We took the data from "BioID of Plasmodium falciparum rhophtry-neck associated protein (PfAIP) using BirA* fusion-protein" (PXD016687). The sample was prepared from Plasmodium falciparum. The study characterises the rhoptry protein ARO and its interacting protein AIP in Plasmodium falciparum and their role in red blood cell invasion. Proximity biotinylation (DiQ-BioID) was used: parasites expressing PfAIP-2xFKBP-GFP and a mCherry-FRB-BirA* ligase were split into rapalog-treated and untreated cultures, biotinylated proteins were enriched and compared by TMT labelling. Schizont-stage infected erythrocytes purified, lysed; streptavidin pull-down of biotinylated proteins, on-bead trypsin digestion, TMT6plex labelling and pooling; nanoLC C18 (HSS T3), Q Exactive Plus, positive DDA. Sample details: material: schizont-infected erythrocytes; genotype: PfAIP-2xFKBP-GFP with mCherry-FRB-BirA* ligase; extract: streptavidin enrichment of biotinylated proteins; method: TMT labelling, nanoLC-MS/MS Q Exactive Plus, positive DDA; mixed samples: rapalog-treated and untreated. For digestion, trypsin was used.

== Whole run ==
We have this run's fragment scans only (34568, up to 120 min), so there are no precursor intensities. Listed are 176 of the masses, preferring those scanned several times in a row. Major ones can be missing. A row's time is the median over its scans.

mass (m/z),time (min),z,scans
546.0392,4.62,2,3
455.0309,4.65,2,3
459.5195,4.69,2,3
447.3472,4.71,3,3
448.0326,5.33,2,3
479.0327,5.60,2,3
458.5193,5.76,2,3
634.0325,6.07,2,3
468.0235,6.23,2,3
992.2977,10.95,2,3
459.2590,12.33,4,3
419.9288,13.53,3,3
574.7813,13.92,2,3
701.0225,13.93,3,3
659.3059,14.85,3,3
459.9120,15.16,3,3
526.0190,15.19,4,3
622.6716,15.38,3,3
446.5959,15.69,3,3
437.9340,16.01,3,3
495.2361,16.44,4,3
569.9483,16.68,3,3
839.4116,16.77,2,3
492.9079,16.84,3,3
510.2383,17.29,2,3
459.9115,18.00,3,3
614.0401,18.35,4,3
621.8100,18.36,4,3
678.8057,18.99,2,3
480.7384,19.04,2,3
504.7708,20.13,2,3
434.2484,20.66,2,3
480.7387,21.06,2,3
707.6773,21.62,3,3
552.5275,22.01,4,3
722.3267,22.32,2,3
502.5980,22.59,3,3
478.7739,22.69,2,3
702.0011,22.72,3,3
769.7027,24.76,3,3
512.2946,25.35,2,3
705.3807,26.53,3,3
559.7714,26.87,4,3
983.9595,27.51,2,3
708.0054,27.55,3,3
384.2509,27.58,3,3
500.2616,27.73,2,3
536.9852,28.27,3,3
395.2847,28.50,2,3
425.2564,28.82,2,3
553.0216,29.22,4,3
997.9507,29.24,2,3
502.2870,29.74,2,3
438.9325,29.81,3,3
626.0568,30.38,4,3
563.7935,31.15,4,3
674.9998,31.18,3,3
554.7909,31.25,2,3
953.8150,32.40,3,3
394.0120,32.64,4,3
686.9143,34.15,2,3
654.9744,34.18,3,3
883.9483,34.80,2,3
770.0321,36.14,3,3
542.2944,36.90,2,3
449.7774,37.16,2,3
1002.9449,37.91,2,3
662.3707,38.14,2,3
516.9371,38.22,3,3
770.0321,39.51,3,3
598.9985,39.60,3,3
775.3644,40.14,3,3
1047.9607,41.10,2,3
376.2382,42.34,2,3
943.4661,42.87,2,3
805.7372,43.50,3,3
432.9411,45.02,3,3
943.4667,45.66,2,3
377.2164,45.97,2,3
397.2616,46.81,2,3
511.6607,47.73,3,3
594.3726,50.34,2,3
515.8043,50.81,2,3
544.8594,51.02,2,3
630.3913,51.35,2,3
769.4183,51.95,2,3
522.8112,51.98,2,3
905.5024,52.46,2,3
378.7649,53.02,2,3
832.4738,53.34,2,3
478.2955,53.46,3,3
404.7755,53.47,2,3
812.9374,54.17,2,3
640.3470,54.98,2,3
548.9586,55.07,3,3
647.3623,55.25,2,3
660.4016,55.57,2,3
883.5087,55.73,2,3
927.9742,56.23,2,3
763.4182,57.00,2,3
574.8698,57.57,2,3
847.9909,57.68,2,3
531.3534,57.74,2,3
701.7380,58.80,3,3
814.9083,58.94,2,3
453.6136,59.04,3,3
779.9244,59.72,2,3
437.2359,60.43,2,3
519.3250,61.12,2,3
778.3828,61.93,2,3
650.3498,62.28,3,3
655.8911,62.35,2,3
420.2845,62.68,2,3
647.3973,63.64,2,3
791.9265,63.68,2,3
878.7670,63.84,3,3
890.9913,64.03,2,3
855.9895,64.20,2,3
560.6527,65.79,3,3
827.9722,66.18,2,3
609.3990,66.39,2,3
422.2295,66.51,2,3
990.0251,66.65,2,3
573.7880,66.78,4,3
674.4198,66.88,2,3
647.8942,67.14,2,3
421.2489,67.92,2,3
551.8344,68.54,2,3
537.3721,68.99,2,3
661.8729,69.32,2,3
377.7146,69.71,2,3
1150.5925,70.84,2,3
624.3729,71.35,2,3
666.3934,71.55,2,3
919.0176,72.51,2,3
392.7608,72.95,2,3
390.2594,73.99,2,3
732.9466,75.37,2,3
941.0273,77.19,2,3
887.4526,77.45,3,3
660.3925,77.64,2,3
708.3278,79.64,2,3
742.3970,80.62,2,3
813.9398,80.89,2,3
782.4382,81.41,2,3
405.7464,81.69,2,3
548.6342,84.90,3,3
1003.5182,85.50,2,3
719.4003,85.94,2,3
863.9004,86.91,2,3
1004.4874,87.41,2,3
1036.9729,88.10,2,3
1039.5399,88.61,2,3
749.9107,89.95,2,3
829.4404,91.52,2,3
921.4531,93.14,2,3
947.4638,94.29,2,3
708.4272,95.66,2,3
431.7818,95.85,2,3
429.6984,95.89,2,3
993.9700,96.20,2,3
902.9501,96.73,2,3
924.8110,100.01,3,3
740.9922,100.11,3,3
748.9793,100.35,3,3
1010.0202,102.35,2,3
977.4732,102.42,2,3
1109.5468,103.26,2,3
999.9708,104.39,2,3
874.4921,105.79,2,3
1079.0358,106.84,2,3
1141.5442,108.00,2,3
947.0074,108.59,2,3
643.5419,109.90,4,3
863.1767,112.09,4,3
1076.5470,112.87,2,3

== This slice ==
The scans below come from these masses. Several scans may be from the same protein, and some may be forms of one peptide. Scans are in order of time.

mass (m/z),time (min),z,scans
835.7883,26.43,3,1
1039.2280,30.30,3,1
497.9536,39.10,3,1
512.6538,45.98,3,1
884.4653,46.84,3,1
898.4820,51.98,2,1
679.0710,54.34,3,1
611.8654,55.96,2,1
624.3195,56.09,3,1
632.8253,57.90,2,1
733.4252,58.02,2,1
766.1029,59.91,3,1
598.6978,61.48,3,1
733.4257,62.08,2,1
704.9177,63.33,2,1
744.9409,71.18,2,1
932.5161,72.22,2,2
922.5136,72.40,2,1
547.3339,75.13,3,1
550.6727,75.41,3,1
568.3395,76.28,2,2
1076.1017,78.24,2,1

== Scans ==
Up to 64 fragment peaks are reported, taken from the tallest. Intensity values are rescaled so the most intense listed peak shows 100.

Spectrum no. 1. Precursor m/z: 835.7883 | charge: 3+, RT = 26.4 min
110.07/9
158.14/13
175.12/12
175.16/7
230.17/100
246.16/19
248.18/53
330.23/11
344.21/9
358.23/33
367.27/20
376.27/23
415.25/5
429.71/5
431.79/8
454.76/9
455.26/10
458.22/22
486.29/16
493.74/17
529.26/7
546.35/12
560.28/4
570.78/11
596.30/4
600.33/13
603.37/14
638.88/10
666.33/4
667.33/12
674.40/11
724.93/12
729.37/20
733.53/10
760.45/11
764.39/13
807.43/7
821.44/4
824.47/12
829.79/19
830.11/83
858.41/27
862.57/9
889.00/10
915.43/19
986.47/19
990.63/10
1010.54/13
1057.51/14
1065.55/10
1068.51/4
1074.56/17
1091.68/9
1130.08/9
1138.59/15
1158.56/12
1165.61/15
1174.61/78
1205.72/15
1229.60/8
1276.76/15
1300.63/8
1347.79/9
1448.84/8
Marked peaks: y1+ +K[+229.1629] = 376.27, y2+ +K[+229.1629] = 733.53, y2++ = 367.27, y3+ +E = 862.57, y3++ = 431.79, y4+ +Q = 990.63, y5+ +T = 1091.68, y5++ = 546.35, y6+ +N = 1205.72, y6++ = 603.37, y7+ +A = 1276.76, y7++ = 638.88, y8+ +A = 1347.79, y8++ = 674.40, y9+ +T = 1448.84, y9++ = 724.93, y10++ +A = 760.45, y12++ +GA = 824.47, y13++ +E = 889.00, y15++ +NE = 1010.54, y16++ +Q = 1074.56, b1+ +[+229.1629]-Q = 358.23, b2+ +Q = 486.29, b3+ +N = 600.33, b4+ +E = 729.37, b5+ +E = 858.41, b6+ +G = 915.43, b7+ +A = 986.47, b8+ +A = 1057.51, b9+ +T = 1158.56, b10+ +A = 1229.60, b11+ +A = 1300.63, b16++ = 1065.55, a1+ = 330.23, precursor-H2O+++ = 829.79, precursor-NH3+++ = 830.11, cleaved tag = 230.17
Best candidate: [+229.1629]-QQNEEGAATAANTQEK[+229.1629]K[+229.1629]
ID confidence: 99%

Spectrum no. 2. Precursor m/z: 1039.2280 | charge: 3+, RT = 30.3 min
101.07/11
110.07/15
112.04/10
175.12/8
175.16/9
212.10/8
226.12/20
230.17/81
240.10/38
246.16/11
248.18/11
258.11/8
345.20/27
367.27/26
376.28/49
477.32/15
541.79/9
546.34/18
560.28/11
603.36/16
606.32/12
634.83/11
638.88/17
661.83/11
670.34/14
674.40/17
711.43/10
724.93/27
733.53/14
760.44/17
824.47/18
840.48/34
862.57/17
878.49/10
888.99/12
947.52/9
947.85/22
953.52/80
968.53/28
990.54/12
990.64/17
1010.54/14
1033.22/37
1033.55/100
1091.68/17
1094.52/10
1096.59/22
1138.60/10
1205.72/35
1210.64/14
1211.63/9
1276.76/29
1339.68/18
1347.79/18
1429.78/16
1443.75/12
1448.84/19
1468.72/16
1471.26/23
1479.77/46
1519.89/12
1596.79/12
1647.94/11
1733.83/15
Against scan 1, the neutral mass is about 610.32 Da heavier. The peaks in common include scan 1's y8+, y8++, y9+, y9++, y10++, y12++, y13++ and y15++. Moved by the same mass: that scan's b1+ to 968.53 (b6+ here), b2+ to 1096.59 (b7+ here), b3+ to 1210.64 (b8+ here), b4+ to 1339.68 (b9+ here), b5+ to 1468.72 (b10+ here).
Marked peaks: y1+ +K[+229.1629] = 376.28, y2+ +K[+229.1629] = 733.53, y2++ = 367.27, y3+ +E = 862.57, y4+ +Q = 990.64, y5+ +T = 1091.68, y5++ = 546.34, y6+ +N = 1205.72, y6++ = 603.36, y7+ +A = 1276.76, y7++ = 638.88, y8+ +A = 1347.79, y8++ = 674.40, y9+ +T = 1448.84, y9++ = 724.93, y10+ +A = 1519.89, y10++ = 760.44, y12+ +GA = 1647.94, y12++ = 824.47, y13++ +E = 888.99, y14++ +E = 953.52, y15++ +N = 1010.54, y17++ +QQ = 1138.60, y20++ +PQK[+229.1629] = 1429.78, b2+ +[+42.0106]-SQ = 258.11, b5+ +PQK[+229.1629] = 840.48, b6+ +Q = 968.53, b7+ +Q = 1096.59, b8+ +N = 1210.64, b9+ +E = 1339.68, b9++ = 670.34, b10+ +E = 1468.72, b12+ +GA = 1596.79, b2-H2O+ = 240.10, b9-NH3++ = 661.83, precursor-H2O+++ = 1033.22, precursor-NH3+++ = 1033.55, internal-QP = 226.12, internal-QPQK[+229.1629] = 711.43, immonium Q = 101.07, cleaved tag = 230.17
Best candidate: [+42.0106]-SQPQK[+229.1629]QQNEEGAATAANTQEK[+229.1629]K[+229.1629]
ID confidence: 99%

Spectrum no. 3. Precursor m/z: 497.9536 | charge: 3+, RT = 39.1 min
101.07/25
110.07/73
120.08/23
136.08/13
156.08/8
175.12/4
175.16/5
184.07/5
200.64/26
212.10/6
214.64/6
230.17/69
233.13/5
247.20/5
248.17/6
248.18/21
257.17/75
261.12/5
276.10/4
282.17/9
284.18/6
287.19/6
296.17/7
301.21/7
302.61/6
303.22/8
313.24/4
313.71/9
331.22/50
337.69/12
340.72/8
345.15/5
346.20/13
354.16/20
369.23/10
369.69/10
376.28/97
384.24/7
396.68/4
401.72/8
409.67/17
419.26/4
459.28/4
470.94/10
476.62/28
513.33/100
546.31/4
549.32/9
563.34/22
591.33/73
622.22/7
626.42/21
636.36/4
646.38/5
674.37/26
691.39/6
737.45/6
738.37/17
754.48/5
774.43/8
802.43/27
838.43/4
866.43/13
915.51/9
Marked peaks: y1+ +K[+229.1629] = 376.28, y2+ +H = 513.33, y2++ = 257.17, y3+ +L = 626.42, y3++ = 313.71, y4+ +Q = 754.48, b1+ +[+229.1629]-T = 331.22, b3+ +PY = 591.33, b4+ +M[+15.9949] = 738.37, b5+ +Q = 866.43, y4-NH3+ = 737.45, y4-NH3++ = 369.23, b4-CH4SO+ = 674.37, b5-CH4SO+ = 802.43, b6-CH4SO+ = 915.51, a1+ = 303.22, a3+ = 563.34, a5+ = 838.43, precursor-CH4SO+++ = 476.62, internal-PY-CO = 233.13, internal-PY = 261.12, internal-M[+15.9949]Q = 276.10, immonium Q = 101.07, immonium H = 110.07, immonium Y = 136.08, cleaved tag = 230.17
Best candidate: [+229.1629]-TPYM[+15.9949]QLHK[+229.1629]
ID confidence: 99%

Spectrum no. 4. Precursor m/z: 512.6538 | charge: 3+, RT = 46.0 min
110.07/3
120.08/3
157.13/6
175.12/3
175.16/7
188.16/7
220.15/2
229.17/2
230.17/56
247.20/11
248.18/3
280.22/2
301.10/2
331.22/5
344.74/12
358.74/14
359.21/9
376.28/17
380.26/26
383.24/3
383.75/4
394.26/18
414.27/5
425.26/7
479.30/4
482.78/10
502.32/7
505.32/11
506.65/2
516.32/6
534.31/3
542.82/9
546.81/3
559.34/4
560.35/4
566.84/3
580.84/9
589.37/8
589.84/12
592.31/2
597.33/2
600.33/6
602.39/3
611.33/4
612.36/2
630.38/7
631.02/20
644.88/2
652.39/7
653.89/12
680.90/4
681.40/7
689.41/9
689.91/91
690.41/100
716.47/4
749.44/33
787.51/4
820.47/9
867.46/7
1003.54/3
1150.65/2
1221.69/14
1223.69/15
Marked peaks: y1+ +K[+229.1629] = 376.28, y2+ +E = 505.32, y3+ +F = 652.39, y4+ +P = 749.44, y5+ +A = 820.47, y6++ +K[+229.1629] = 589.37, b1+ +[+229.1629]-E = 359.21, b2+ +K[+229.1629] = 716.47, b2++ = 358.74, b3+ +A = 787.51, b3++ = 394.26, b5++ +PF = 516.32, b6++ +E = 580.84, a1+ = 331.22, precursor-H2O+++ = 506.65, immonium F = 120.08, cleaved tag = 230.17
Best candidate: [+229.1629]-EK[+229.1629]APFEK[+229.1629]
ID confidence: 99%

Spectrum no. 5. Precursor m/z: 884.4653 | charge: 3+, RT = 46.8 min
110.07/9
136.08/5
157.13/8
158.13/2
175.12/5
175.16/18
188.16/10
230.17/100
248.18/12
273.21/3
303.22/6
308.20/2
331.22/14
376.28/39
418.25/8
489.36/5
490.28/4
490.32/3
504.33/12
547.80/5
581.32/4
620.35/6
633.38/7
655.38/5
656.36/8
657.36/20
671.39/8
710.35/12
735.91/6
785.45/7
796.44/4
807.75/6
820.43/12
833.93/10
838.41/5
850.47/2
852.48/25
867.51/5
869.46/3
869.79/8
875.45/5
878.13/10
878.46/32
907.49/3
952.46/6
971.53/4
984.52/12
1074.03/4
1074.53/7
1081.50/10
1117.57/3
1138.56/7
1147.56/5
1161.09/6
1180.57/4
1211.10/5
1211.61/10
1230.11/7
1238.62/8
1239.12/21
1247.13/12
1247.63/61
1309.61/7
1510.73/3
Marked peaks: y1+ +K[+229.1629] = 376.28, y2+ +Q = 504.33, y3+ +E = 633.38, y4+ +Y = 796.44, y6+ +TS = 984.52, y7++ +K[+229.1629] = 671.39, y8++ +E = 735.91, y9++ +V = 785.45, b1+ +[+229.1629]-T = 331.22, b2+ +S = 418.25, b3+ +Y = 581.32, b4+ +E = 710.35, b5+ +Q = 838.41, b6+ +N = 952.46, b7+ +E = 1081.50, b8+ +V = 1180.57, b9+ +E = 1309.61, b10++ +K[+229.1629] = 833.93, b14++ = 1074.03, b11-H2O++ = 875.45, a1+ = 303.22, precursor-H2O+++ = 878.13, precursor-NH3+++ = 878.46, immonium Y = 136.08, cleaved tag = 230.17, b14++ isotope = 1074.53
Best candidate: [+229.1629]-TSYEQNEVEK[+229.1629]TSYEQK[+229.1629] with an M+1 precursor
ID confidence: 90%

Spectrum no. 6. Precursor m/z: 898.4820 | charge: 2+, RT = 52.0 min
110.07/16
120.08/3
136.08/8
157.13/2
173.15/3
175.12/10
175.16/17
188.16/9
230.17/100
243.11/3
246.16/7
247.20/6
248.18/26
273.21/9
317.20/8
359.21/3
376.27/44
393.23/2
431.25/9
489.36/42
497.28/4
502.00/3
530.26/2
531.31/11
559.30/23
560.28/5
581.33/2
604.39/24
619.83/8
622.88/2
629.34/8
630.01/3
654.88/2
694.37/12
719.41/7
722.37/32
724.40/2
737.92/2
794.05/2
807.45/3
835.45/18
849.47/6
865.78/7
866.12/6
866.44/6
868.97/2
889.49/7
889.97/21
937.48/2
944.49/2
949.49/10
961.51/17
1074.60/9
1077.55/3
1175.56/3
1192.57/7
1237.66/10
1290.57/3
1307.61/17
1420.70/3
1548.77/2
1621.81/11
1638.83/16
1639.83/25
Marked peaks: y1+ +K[+229.1629] = 376.27, y2+ +I = 489.36, y3+ +D = 604.39, y4+ +D = 719.41, y6+ +NQ = 961.51, y7+ +I = 1074.60, y8+ +Y = 1237.66, b1+ +[+229.1629]-S = 317.20, b2+ +N = 431.25, b3+ +Q = 559.30, b4+ +Y = 722.37, b5+ +I = 835.45, b6+ +N = 949.49, b7+ +Q = 1077.55, b8+ +D = 1192.57, b9+ +D = 1307.61, b10+ +I = 1420.70, y6-NH3+ = 944.49, b8-NH3+ = 1175.56, b9-NH3+ = 1290.57, a3+ = 531.31, a4+ = 694.37, a5+ = 807.45, precursor-NH3++ = 889.97, internal-NQ = 243.11, immonium Y = 136.08, cleaved tag = 230.17
Best candidate: [+229.1629]-SNQYINQDDIK[+229.1629]
ID confidence: 99%

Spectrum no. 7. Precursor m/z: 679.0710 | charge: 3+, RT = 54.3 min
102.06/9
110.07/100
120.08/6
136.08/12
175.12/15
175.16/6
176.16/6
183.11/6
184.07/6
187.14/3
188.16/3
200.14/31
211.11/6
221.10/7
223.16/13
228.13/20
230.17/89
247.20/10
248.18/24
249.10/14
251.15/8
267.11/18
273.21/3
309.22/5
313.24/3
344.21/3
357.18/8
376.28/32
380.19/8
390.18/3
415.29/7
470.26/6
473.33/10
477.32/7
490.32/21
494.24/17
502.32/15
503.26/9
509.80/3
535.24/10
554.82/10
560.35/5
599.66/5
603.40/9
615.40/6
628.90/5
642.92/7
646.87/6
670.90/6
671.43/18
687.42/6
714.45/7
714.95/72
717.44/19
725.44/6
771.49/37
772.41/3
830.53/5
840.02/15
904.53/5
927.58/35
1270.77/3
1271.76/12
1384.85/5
Marked peaks: y1+ +K[+229.1629] = 376.28, y2+ +N = 490.32, y3+ +I = 603.40, y4+ +N = 717.44, y5+ +I = 830.53, y6+ +P = 927.58, y7++ +K[+229.1629] = 642.92, y8++ +G = 671.43, y9++ +S = 714.95, y10++ +I = 771.49, y11++ +H = 840.02, y11+++ = 560.35, y12++ +E = 904.53, b2+ +NL = 228.13, b3+ +E = 357.18, b4+ +H = 494.24, b8++ = 554.82, b2-NH3+ = 211.11, a2+ = 200.14, internal-HI-CO = 223.16, internal-EH-H2O = 249.10, internal-HI = 251.15, internal-EH = 267.11, internal-LEH = 380.19, internal-GK[+229.1629] = 415.29, internal-SGK[+229.1629] = 502.32, internal-ISGK[+229.1629] = 615.40, immonium E = 102.06, immonium H = 110.07, cleaved tag = 230.17
Best candidate: NLEHISGK[+229.1629]PININK[+229.1629]
ID confidence: 99%

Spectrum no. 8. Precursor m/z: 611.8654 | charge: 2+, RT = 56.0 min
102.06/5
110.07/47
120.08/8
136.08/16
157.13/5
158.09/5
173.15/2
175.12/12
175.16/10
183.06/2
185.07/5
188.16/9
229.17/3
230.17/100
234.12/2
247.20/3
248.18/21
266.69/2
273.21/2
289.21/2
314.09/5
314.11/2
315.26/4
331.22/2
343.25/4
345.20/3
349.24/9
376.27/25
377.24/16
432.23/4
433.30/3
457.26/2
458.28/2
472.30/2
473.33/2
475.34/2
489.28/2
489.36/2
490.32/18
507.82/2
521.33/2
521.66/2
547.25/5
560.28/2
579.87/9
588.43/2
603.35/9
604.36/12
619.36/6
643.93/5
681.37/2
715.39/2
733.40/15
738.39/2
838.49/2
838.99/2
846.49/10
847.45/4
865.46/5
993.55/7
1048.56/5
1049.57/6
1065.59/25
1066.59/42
Marked peaks: y1+ +K[+229.1629] = 376.27, y2+ +G = 433.30, y4+ +NG = 604.36, y6+ +LE = 846.49, b1+ +[+229.1629]-F = 377.24, b2+ +L = 490.32, b3+ +E = 619.36, b4+ +N = 733.40, b6+ +GG = 847.45, b4-H2O+ = 715.39, a1+ = 349.24, precursor-NH3++ = 603.35, immonium E = 102.06, immonium F = 120.08, cleaved tag = 230.17
Best candidate: [+229.1629]-FLENGGK[+229.1629]
ID confidence: 80%
Competing matches: other (20%)

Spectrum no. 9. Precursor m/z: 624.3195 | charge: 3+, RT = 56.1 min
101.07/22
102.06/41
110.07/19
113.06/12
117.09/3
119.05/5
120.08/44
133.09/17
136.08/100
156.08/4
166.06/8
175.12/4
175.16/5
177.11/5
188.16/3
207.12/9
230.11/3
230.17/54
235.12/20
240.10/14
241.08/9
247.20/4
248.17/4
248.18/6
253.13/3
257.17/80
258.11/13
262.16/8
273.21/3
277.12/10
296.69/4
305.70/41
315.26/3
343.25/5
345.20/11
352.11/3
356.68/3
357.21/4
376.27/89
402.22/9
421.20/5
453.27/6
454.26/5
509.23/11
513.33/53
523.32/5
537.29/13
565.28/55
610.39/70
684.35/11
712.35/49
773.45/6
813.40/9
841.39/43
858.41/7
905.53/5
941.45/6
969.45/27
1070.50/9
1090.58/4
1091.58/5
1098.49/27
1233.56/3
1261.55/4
Marked peaks: y1+ +K[+229.1629] = 376.27, y2+ +H = 513.33, y2++ = 257.17, y3+ +P = 610.39, y3++ = 305.70, y4+ +Y = 773.45, b1+ +[+229.1629]-D = 345.20, b2+ +G = 402.22, b3+ +Y = 565.28, b4+ +F = 712.35, b5+ +E = 841.39, b6+ +Q = 969.45, b7+ +E = 1098.49, b8+ +Y = 1261.55, a3+ = 537.29, a4+ = 684.35, a5+ = 813.40, a6+ = 941.45, a7+ = 1070.50, a8+ = 1233.56, internal-PH-CO = 207.12, internal-EQ-CO = 230.11, internal-PH = 235.12, internal-EQ-H2O = 240.10, internal-EQ = 258.11, internal-FE = 277.12, immonium Q = 101.07, immonium E = 102.06, immonium H = 110.07, immonium F = 120.08, immonium Y = 136.08, cleaved tag = 230.17
Best candidate: [+229.1629]-DGYFEQEYPHK[+229.1629]
ID confidence: 99%

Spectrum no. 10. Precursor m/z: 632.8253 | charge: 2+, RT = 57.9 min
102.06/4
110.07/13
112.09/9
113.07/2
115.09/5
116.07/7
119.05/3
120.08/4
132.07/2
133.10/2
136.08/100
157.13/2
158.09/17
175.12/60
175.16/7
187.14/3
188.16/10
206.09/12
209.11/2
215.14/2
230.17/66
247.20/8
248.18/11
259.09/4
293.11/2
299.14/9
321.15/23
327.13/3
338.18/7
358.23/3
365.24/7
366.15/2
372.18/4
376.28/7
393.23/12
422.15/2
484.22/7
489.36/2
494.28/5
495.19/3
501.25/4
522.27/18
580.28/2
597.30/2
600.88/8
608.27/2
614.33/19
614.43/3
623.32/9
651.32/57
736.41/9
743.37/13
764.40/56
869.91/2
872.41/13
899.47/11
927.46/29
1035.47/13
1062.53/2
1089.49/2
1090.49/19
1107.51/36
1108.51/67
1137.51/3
Marked peaks: y1+ +R = 175.12, y2+ +Y = 338.18, y3+ +Y = 501.25, y4+ +L = 614.33, y5+ +E = 743.37, y6+ +E = 872.41, b1+ +[+229.1629]-Y = 393.23, b2+ +E = 522.27, b3+ +E = 651.32, b4+ +L = 764.40, b5+ +Y = 927.46, y1-NH3+ = 158.09, y2-NH3+ = 321.15, y3-NH3+ = 484.22, y4-NH3+ = 597.30, a1+ = 365.24, a2+ = 494.28, a3+ = 623.32, a4+ = 736.41, a5+ = 899.47, internal-EE = 259.09, internal-YY-CO = 299.14, internal-YY = 327.13, internal-EEL = 372.18, immonium E = 102.06, immonium R-NH3 = 112.09, immonium Y = 136.08, cleaved tag = 230.17
Best candidate: [+229.1629]-YEELYYR
ID confidence: 99%

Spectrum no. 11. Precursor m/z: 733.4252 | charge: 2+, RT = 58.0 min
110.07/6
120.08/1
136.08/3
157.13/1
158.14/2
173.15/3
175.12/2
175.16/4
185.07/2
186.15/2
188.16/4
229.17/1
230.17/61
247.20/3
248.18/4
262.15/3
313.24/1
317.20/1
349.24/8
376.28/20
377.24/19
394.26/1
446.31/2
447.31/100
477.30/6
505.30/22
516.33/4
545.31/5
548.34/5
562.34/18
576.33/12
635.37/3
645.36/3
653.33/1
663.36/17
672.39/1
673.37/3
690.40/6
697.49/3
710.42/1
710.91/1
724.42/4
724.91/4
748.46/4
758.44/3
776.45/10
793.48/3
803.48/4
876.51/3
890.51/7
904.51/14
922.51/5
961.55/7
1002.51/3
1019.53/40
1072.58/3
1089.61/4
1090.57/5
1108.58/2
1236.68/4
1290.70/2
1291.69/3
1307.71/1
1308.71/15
Marked peaks: y1+ +K[+229.1629] = 376.28, y2+ +A = 447.31, y3+ +N[+0.9840] = 562.34, y4+ +Q = 690.40, y5+ +L = 803.48, y6+ +S = 890.51, y7+ +A = 961.55, y8+ +Q = 1089.61, y8++ = 545.31, b1+ +[+229.1629]-F = 377.24, b2+ +Q = 505.30, b3+ +A = 576.33, b4+ +S = 663.36, b5+ +L = 776.45, b6+ +Q = 904.51, b7+ +N[+0.9840] = 1019.53, b8+ +A = 1090.57, y4-H2O+ = 672.39, y4-NH3+ = 673.37, b4-H2O+ = 645.36, b5-H2O+ = 758.44, b7-NH3+ = 1002.51, a1+ = 349.24, a2+ = 477.30, a3+ = 548.34, a4+ = 635.37, a5+ = 748.46, a6+ = 876.51, precursor-H2O++ = 724.42, precursor-NH3++ = 724.91, immonium F = 120.08, cleaved tag = 230.17
Best candidate: [+229.1629]-FQASLQN[+0.9840]AK[+229.1629]
ID confidence: 99%

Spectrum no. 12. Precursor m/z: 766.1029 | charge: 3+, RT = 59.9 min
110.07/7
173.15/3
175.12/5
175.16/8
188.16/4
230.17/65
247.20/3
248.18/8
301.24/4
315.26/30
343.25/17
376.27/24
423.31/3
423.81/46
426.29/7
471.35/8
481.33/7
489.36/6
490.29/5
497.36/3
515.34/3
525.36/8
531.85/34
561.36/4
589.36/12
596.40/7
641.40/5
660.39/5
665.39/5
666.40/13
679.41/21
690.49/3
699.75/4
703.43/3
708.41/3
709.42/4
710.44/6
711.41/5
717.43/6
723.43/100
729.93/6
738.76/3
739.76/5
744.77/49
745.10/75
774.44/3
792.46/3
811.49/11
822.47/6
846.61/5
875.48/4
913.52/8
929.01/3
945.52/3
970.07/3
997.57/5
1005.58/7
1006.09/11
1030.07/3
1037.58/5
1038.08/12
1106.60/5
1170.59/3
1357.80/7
Marked peaks: y1+ +K[+229.1629] = 376.27, y2+ +I = 489.36, y3+ +K[+229.1629] = 846.61, y3++ = 423.81, y4++ +D = 481.33, y5++ +T = 531.85, y8++ +PM[+15.9949]D = 711.41, b1+ +[+229.1629]-I = 343.25, b2+ +M[+15.9949] = 490.29, b3+ +V = 589.36, b4+ +A = 660.39, b5+ +N = 774.44, b6+ +T = 875.48, y2-H2O+ = 471.35, y8-CH4SO+ = 1357.80, y8-CH4SO++ = 679.41, b2-CH4SO+ = 426.29, b3-CH4SO+ = 525.36, b4-CH4SO+ = 596.40, b5-CH4SO+ = 710.44, b6-CH4SO+ = 811.49, a1+ = 315.26, a3+ = 561.36, precursor-CH4SO+++ = 744.77, cleaved tag = 230.17, precursor-CH4SO+++ isotope = 745.10
Best candidate: [+229.1629]-IM[+15.9949]VANTPM[+15.9949]DTDK[+229.1629]IK[+229.1629]
ID confidence: 99%

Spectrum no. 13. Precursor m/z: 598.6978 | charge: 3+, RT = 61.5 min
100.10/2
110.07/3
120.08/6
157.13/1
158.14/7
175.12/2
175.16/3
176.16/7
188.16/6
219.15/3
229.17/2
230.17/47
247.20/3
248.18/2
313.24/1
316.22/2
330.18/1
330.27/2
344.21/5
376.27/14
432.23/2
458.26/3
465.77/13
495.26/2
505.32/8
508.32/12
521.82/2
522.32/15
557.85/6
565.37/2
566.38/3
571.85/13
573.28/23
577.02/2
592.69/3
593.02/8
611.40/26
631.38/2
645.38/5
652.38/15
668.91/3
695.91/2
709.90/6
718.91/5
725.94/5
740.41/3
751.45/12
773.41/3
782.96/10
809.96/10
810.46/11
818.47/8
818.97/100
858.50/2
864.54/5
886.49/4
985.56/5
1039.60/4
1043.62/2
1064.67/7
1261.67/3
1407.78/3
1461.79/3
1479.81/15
Marked peaks: y1+ +K[+229.1629] = 376.27, y2+ +E = 505.32, y3+ +F = 652.38, y4+ +V = 751.45, y5+ +I = 864.54, y6++ +K[+229.1629] = 611.40, y7++ +D = 668.91, y8++ +N = 725.94, b1+ +[+229.1629]-N = 344.21, b2+ +N = 458.26, b3+ +D = 573.28, b4++ +K[+229.1629] = 465.77, b5+ +I = 1043.62, b5++ = 522.32, b6++ +V = 571.85, b7++ +F = 645.38, b8++ +E = 709.90, a1+ = 316.22, precursor-H2O+++ = 592.69, precursor-NH3+++ = 593.02, immonium F = 120.08, cleaved tag = 230.17
Best candidate: [+229.1629]-NNDK[+229.1629]IVFEK[+229.1629]
ID confidence: 99%

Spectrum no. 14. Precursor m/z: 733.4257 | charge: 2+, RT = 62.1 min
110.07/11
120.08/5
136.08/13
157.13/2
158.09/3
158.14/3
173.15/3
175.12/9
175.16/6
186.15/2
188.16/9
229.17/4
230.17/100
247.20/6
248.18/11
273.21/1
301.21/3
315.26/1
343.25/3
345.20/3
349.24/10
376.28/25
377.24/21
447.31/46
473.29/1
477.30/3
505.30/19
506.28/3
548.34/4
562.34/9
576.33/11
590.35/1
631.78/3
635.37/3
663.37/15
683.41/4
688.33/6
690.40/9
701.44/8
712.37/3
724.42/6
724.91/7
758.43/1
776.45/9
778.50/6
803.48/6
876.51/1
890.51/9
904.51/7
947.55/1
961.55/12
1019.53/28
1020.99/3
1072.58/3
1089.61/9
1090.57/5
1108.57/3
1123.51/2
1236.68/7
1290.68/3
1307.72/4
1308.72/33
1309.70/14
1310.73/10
Same precursor as scan 11, but 4 min later. Recurring here: that scan's y1+, y2+, y3+, y4+, y5+, y6+, y7+ and y8+.
Marked peaks: y1+ +K[+229.1629] = 376.28, y2+ +A = 447.31, y3+ +N[+0.9840] = 562.34, y4+ +Q = 690.40, y5+ +L = 803.48, y6+ +S = 890.51, y7+ +A = 961.55, y8+ +Q = 1089.61, b1+ +[+229.1629]-F = 377.24, b2+ +Q = 505.30, b3+ +A = 576.33, b4+ +S = 663.37, b5+ +L = 776.45, b6+ +Q = 904.51, b7+ +N[+0.9840] = 1019.53, b8+ +A = 1090.57, a1+ = 349.24, a2+ = 477.30, a3+ = 548.34, a4+ = 635.37, a6+ = 876.51, precursor-H2O++ = 724.42, precursor-NH3++ = 724.91, immonium F = 120.08, cleaved tag = 230.17
Best candidate: [+229.1629]-FQASLQN[+0.9840]AK[+229.1629]
ID confidence: 99%

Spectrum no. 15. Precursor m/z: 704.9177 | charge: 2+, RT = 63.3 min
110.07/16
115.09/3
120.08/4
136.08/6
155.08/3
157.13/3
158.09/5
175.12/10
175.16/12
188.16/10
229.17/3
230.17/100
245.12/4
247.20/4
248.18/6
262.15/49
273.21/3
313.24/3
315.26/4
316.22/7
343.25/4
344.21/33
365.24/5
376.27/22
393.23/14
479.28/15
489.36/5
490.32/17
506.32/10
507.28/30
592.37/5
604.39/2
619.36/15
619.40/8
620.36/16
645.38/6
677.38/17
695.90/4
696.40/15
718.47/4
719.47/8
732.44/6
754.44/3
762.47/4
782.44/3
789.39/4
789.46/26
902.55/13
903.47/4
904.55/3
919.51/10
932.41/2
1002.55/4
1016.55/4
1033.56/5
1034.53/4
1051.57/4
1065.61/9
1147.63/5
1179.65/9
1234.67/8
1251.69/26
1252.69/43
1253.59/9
Marked peaks: y1+ +K[+229.1629] = 376.27, y2+ +N = 490.32, y3+ +E = 619.36, y4+ +I = 732.44, y5+ +G = 789.46, y6+ +L = 902.55, y7+ +Y = 1065.61, b1+ +[+229.1629]-N = 344.21, b2+ +Y = 507.28, b3+ +L = 620.36, b4+ +G = 677.38, b6+ +IE = 919.51, b7+ +N = 1033.56, a1+ = 316.22, a2+ = 479.28, a3+ = 592.37, precursor-H2O++ = 695.90, precursor-NH3++ = 696.40, immonium Y = 136.08, cleaved tag = 230.17
Best candidate: [+229.1629]-NYLGIENK[+229.1629]
ID confidence: 99%

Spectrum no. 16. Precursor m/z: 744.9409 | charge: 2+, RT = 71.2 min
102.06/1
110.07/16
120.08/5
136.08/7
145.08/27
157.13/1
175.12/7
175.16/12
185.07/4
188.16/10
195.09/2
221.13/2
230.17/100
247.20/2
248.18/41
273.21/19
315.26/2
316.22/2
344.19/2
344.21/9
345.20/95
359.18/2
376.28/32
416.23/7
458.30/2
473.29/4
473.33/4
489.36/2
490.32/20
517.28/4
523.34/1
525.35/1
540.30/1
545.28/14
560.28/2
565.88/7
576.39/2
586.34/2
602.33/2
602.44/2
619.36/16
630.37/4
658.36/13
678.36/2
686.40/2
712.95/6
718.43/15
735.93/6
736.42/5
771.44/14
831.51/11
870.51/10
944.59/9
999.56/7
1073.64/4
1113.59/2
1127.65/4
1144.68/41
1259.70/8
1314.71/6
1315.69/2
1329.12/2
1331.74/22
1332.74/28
Marked peaks: y1+ +K[+229.1629] = 376.28, y2+ +N = 490.32, y3+ +E = 619.36, y4+ +V = 718.43, y5+ +L = 831.51, y6+ +I = 944.59, y7+ +E = 1073.64, y8+ +A = 1144.68, b1+ +[+229.1629]-N[+0.9840] = 345.20, b2+ +A = 416.23, b3+ +E = 545.28, b4+ +I = 658.36, b5+ +L = 771.44, b6+ +V = 870.51, b7+ +E = 999.56, b8+ +N = 1113.59, y2-NH3+ = 473.29, y3-NH3+ = 602.33, y8-NH3+ = 1127.65, a3+ = 517.28, a4+ = 630.37, precursor-H2O++ = 735.93, precursor-NH3++ = 736.42, immonium E = 102.06, cleaved tag = 230.17
Best candidate: [+229.1629]-N[+0.9840]AEILVENK[+229.1629]
ID confidence: 99%

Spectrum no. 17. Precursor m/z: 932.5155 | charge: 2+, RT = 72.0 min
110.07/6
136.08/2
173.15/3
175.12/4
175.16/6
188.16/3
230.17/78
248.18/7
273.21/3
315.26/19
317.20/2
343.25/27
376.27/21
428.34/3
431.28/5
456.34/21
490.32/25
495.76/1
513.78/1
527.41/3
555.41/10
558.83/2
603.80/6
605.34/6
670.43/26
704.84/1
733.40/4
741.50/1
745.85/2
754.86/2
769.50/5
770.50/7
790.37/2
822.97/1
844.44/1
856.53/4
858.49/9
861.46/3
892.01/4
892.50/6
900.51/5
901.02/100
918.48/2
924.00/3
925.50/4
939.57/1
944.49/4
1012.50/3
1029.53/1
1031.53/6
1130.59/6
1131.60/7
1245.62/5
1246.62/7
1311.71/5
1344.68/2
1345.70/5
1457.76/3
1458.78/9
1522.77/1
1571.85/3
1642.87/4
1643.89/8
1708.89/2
Marked peaks: y1+ +K[+229.1629] = 376.27, y2+ +N = 490.32, y3+ +D = 605.34, y4+ +Q = 733.40, y5+ +Q = 861.46, b1+ +[+229.1629]-I = 343.25, b2+ +L = 456.34, b3+ +V = 555.41, b4+ +D = 670.43, b5+ +V = 769.50, b6+ +S = 856.53, y5-NH3+ = 844.44, y6-CH4SO+ = 944.49, y7-CH4SO+ = 1031.53, y8-CH4SO+ = 1130.59, y9-CH4SO+ = 1245.62, y10-CH4SO+ = 1344.68, b7-CH4SO+ = 939.57, a1+ = 315.26, a2+ = 428.34, a3+ = 527.41, a5+ = 741.50, precursor-CH4SO++ = 900.51, precursor-NH3++ = 924.00, cleaved tag = 230.17, y8-CH4SO+ isotope = 1131.60, y9-CH4SO+ isotope = 1246.62
Best candidate: [+229.1629]-ILVDVSM[+15.9949]QQDNK[+229.1629]
ID confidence: 99%

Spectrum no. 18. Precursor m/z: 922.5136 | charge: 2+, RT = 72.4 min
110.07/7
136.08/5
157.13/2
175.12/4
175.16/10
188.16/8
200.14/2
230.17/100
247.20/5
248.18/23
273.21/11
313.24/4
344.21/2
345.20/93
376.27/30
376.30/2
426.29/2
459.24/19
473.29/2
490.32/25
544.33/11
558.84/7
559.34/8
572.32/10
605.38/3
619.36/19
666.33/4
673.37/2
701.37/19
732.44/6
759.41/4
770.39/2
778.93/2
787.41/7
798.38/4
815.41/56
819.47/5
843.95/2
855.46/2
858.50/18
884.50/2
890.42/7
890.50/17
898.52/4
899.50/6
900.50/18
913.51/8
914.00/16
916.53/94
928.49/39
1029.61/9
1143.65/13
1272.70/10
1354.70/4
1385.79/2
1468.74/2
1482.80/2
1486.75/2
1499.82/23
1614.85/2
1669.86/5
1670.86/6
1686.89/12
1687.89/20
Marked peaks: y1+ +K[+229.1629] = 376.27, y2+ +N = 490.32, y3+ +E = 619.36, y4+ +I = 732.44, y5+ +S = 819.47, y6+ +P = 916.53, y7+ +I = 1029.61, y8+ +N = 1143.65, y9+ +E = 1272.70, y11+ +NI = 1499.82, b1+ +[+229.1629]-N[+0.9840] = 345.20, b2+ +N = 459.24, b3+ +I = 572.32, b4+ +E = 701.37, b5+ +N = 815.41, b6+ +I = 928.49, b10+ = 1354.70, b11+ +N = 1468.74, y2-NH3+ = 473.29, y6-H2O+ = 898.52, y6-NH3+ = 899.50, y11-NH3+ = 1482.80, b5-NH3+ = 798.38, a3+ = 544.33, a4+ = 673.37, a5+ = 787.41, a6+ = 900.50, precursor-H2O++ = 913.51, precursor-NH3++ = 914.00, cleaved tag = 230.17
Best candidate: [+229.1629]-N[+0.9840]NIENIPSIENK[+229.1629]
ID confidence: 98%

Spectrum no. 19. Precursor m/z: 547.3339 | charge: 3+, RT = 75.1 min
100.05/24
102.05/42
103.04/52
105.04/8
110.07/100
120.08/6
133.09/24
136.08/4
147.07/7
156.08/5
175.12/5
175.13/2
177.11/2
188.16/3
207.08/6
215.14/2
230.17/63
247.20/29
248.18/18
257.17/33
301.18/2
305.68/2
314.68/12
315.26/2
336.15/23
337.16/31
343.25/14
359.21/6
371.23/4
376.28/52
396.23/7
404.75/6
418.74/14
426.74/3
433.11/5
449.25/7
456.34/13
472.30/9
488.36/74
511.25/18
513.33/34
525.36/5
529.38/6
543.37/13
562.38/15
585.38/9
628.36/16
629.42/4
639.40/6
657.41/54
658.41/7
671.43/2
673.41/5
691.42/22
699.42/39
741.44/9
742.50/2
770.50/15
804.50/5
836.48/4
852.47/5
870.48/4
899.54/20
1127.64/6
Marked peaks: y1+ +K[+229.1629] = 376.28, y2+ +H = 513.33, y2++ = 257.17, y3+ +N[+0.9840] = 628.36, y3++ = 314.68, y4+ +L = 741.44, y4++ = 371.23, y5+ +E = 870.48, b1+ +[+229.1629]-I = 343.25, b2+ +I = 456.34, b3+ +S = 543.37, b4+ +N = 657.41, b5+ +I = 770.50, b6+ +E = 899.54, b8+ +LN[+0.9840] = 1127.64, y5-H2O+ = 852.47, y5-H2O++ = 426.74, b3-H2O+ = 525.36, b4-H2O+ = 639.40, a1+ = 315.26, a4+ = 629.42, a5+ = 742.50, immonium E = 102.05, immonium H = 110.07, cleaved tag = 230.17
Best candidate: [+229.1629]-IISNIELN[+0.9840]HK[+229.1629]
ID confidence: 99%

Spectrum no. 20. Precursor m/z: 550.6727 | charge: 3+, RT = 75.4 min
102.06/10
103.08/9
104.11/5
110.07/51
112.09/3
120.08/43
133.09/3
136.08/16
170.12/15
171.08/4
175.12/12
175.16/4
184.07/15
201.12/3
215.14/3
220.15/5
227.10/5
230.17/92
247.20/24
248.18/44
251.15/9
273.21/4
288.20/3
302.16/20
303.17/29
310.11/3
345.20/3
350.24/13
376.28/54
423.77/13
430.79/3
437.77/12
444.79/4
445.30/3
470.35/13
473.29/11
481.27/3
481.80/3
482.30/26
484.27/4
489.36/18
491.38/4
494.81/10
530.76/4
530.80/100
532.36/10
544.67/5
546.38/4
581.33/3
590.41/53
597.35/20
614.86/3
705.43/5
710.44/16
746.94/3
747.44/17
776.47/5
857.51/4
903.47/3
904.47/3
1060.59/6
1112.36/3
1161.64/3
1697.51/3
Marked peaks: y1+ +K[+229.1629] = 376.28, y2+ +I = 489.36, y3+ +T = 590.41, y4+ +N[+0.9840] = 705.43, y5+ +A = 776.47, b1+ +[+229.1629]-D = 345.20, b2++ +R = 251.15, b5++ +IIF = 437.77, b6++ +A = 473.29, b7+ +N[+0.9840] = 1060.59, b7++ = 530.80, b8+ +T = 1161.64, b8++ = 581.33, b2-NH3+ = 484.27, b3-NH3+ = 597.35, b4-NH3+ = 710.44, b5-NH3+ = 857.51, precursor-H2O+++ = 544.67, internal-TI = 215.14, immonium R-NH3 = 112.09, immonium F = 120.08, cleaved tag = 230.17
Best candidate: [+229.1629]-DRIIFAN[+0.9840]TIK[+229.1629]
ID confidence: 99%

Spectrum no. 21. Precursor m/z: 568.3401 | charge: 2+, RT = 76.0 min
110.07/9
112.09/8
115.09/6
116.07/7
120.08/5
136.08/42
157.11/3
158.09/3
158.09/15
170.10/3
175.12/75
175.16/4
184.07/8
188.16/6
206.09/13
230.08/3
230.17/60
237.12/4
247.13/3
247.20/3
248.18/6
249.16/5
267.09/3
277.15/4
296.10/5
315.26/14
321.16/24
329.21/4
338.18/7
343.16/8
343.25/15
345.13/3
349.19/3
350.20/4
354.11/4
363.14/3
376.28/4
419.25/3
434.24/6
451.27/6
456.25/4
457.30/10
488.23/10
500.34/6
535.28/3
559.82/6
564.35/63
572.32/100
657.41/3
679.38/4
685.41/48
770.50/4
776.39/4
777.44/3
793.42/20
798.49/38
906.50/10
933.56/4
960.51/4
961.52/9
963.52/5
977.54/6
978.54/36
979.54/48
Marked peaks: y1+ +R = 175.12, y2+ +Y = 338.18, y3+ +L = 451.27, y4+ +I = 564.35, y5+ +D = 679.38, y6+ +N = 793.42, b1+ +[+229.1629]-I = 343.25, b2+ +N = 457.30, b3+ +D = 572.32, b4+ +I = 685.41, b5+ +L = 798.49, y1-H2O+ = 157.11, y1-NH3+ = 158.09, y2-NH3+ = 321.16, y3-NH3+ = 434.24, y6-NH3+ = 776.39, a1+ = 315.26, a4+ = 657.41, a5+ = 770.50, precursor-NH3++ = 559.82, internal-ND = 230.08, internal-LY-CO = 249.16, internal-LY = 277.15, internal-NDI = 343.16, internal-NDIL = 456.25, immonium R-NH3 = 112.09, immonium Y = 136.08, cleaved tag = 230.17
Best candidate: [+229.1629]-INDILYR
ID confidence: 99%

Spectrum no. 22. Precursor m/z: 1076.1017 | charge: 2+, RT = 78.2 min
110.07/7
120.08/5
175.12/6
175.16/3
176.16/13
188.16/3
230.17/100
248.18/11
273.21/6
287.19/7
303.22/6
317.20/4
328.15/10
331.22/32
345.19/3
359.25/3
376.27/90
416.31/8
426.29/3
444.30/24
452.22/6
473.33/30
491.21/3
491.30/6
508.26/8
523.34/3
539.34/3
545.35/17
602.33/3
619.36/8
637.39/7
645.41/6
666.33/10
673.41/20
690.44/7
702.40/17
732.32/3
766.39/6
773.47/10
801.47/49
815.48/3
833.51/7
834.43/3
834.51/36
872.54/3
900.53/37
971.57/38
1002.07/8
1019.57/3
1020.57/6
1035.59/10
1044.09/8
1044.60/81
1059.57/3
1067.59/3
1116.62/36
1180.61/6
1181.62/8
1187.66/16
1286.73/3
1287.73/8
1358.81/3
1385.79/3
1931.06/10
Marked peaks: y1+ +K[+229.1629] = 376.27, y2+ +N[+0.9840] = 491.30, y3+ +Q = 619.36, y4+ +M[+15.9949] = 766.39, y8+ = 1180.61, b1+ +[+229.1629]-T = 331.22, b2+ +I = 444.30, b3+ +T = 545.35, b4+ +Q = 673.41, b5+ +Q = 801.47, b6+ +V = 900.53, b7+ +A = 971.57, b11+ = 1385.79, y1-NH3+ = 359.25, y3-NH3+ = 602.33, y4-CH4SO+ = 702.40, y5-CH4SO+ = 815.48, y7-CH4SO+ = 1019.57, y8-CH4SO+ = 1116.62, y9-CH4SO+ = 1187.66, y10-CH4SO+ = 1286.73, b2-H2O+ = 426.29, a1+ = 303.22, a2+ = 416.31, a4+ = 645.41, a5+ = 773.47, a6+ = 872.54, precursor-CH4SO++ = 1044.09, precursor-NH3++ = 1067.59, immonium F = 120.08, cleaved tag = 230.17, y8+ isotope = 1181.62
Best candidate: [+229.1629]-TITQQVAPGFIM[+15.9949]QN[+0.9840]K[+229.1629]
ID confidence: 99%

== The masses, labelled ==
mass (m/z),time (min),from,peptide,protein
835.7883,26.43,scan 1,[+229.1629]-QQNEEGAATAANTQEK[+229.1629]K[+229.1629],Small exported membrane protein 1 (Q8IC43)
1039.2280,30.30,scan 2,[+42.0106]-SQPQK[+229.1629]QQNEEGAATAANTQEK[+229.1629]K[+229.1629],Small exported membrane protein 1 (Q8IC43)
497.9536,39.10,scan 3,[+229.1629]-TPYM[+15.9949]QLHK[+229.1629],Small exported membrane protein 1 (Q8IC43)
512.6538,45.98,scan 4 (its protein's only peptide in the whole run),[+229.1629]-EK[+229.1629]APFEK[+229.1629],High mobility group protein (Q9U467) (rests on one peptide)
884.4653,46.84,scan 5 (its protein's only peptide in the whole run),[+229.1629]-TSYEQNEVEK[+229.1629]TSYEQK[+229.1629] with an M+1 precursor,"Nucleoporin NUP116/NSP116, putative (Q8IKA0) (rests on one peptide)"
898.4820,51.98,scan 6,[+229.1629]-SNQYINQDDIK[+229.1629],Phosphoinositide phospholipase C (E7EEJ9)
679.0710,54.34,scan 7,NLEHISGK[+229.1629]PININK[+229.1629],"DnaJ protein, putative (C6KTC7)"
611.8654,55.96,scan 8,[+229.1629]-FLENGGK[+229.1629] (uncertain),"Phosphoinositide phospholipase C (E7EEJ9), if the peptide is right"
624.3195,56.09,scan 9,[+229.1629]-DGYFEQEYPHK[+229.1629],S-adenosylmethionine decarboxylase-ornithine decarboxylase (Q9U8D4)
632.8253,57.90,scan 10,[+229.1629]-YEELYYR,Eukaryotic translation initiation factor 3 subunit L (C6KSW5)
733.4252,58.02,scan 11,[+229.1629]-FQASLQN[+0.9840]AK[+229.1629],Small exported membrane protein 1 (Q8IC43)
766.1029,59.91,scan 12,[+229.1629]-IM[+15.9949]VANTPM[+15.9949]DTDK[+229.1629]IK[+229.1629],CCT-beta (O97247)
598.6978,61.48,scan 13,[+229.1629]-NNDK[+229.1629]IVFEK[+229.1629],"DnaJ protein, putative (C6KTC7)"
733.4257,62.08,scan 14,[+229.1629]-FQASLQN[+0.9840]AK[+229.1629],Small exported membrane protein 1 (Q8IC43)
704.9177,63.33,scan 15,[+229.1629]-NYLGIENK[+229.1629],Small exported membrane protein 1 (Q8IC43)
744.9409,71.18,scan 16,[+229.1629]-N[+0.9840]AEILVENK[+229.1629],CCT-beta (O97247)
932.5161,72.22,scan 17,[+229.1629]-ILVDVSM[+15.9949]QQDNK[+229.1629],CCT-beta (O97247)
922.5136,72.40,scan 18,[+229.1629]-N[+0.9840]NIENIPSIENK[+229.1629],S-adenosylmethionine decarboxylase-ornithine decarboxylase (Q9U8D4)
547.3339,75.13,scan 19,[+229.1629]-IISNIELN[+0.9840]HK[+229.1629],Eukaryotic translation initiation factor 3 subunit L (C6KSW5)
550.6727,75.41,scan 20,[+229.1629]-DRIIFAN[+0.9840]TIK[+229.1629],S-adenosylmethionine decarboxylase-ornithine decarboxylase (Q9U8D4)
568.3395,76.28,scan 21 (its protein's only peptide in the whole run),[+229.1629]-INDILYR,Eukaryotic translation initiation factor 3 subunit D (Q8IJW4) (rests on one peptide)
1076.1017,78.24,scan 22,[+229.1629]-TITQQVAPGFIM[+15.9949]QN[+0.9840]K[+229.1629],"DnaJ protein, putative (C6KTC7)"

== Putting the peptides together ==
- Scans 1, 2, 3, 11, 14 and 15: 5 peptides of Small exported membrane protein 1 (PF3D7_0702400, Q8IC43). These scans cover residues 2-23, 45-52, 64-71 and 115-123 of its 123 residues.
- Scans 7, 13 and 22: 3 peptides of DnaJ protein, putative (PF3D7_0629200, C6KTC7). These scans cover residues 201-215, 257-265 and 315-328 of its 380 residues.
- Scans 9, 18 and 20: 3 peptides of S-adenosylmethionine decarboxylase-ornithine decarboxylase (Q9U8D4). These scans cover residues 156-166, 301-312 and 907-916 of its 1419 residues.
- Scans 10 and 19: 2 peptides of Eukaryotic translation initiation factor 3 subunit L (PF3D7_0612100, C6KSW5). These scans cover residues 86-92 and 255-264 of its 656 residues.
- Scans 12, 16 and 17: 3 peptides of CCT-beta (PF3D7_0306800, O97247). These scans cover residues 85-96, 114-122 and 239-252 of its 533 residues.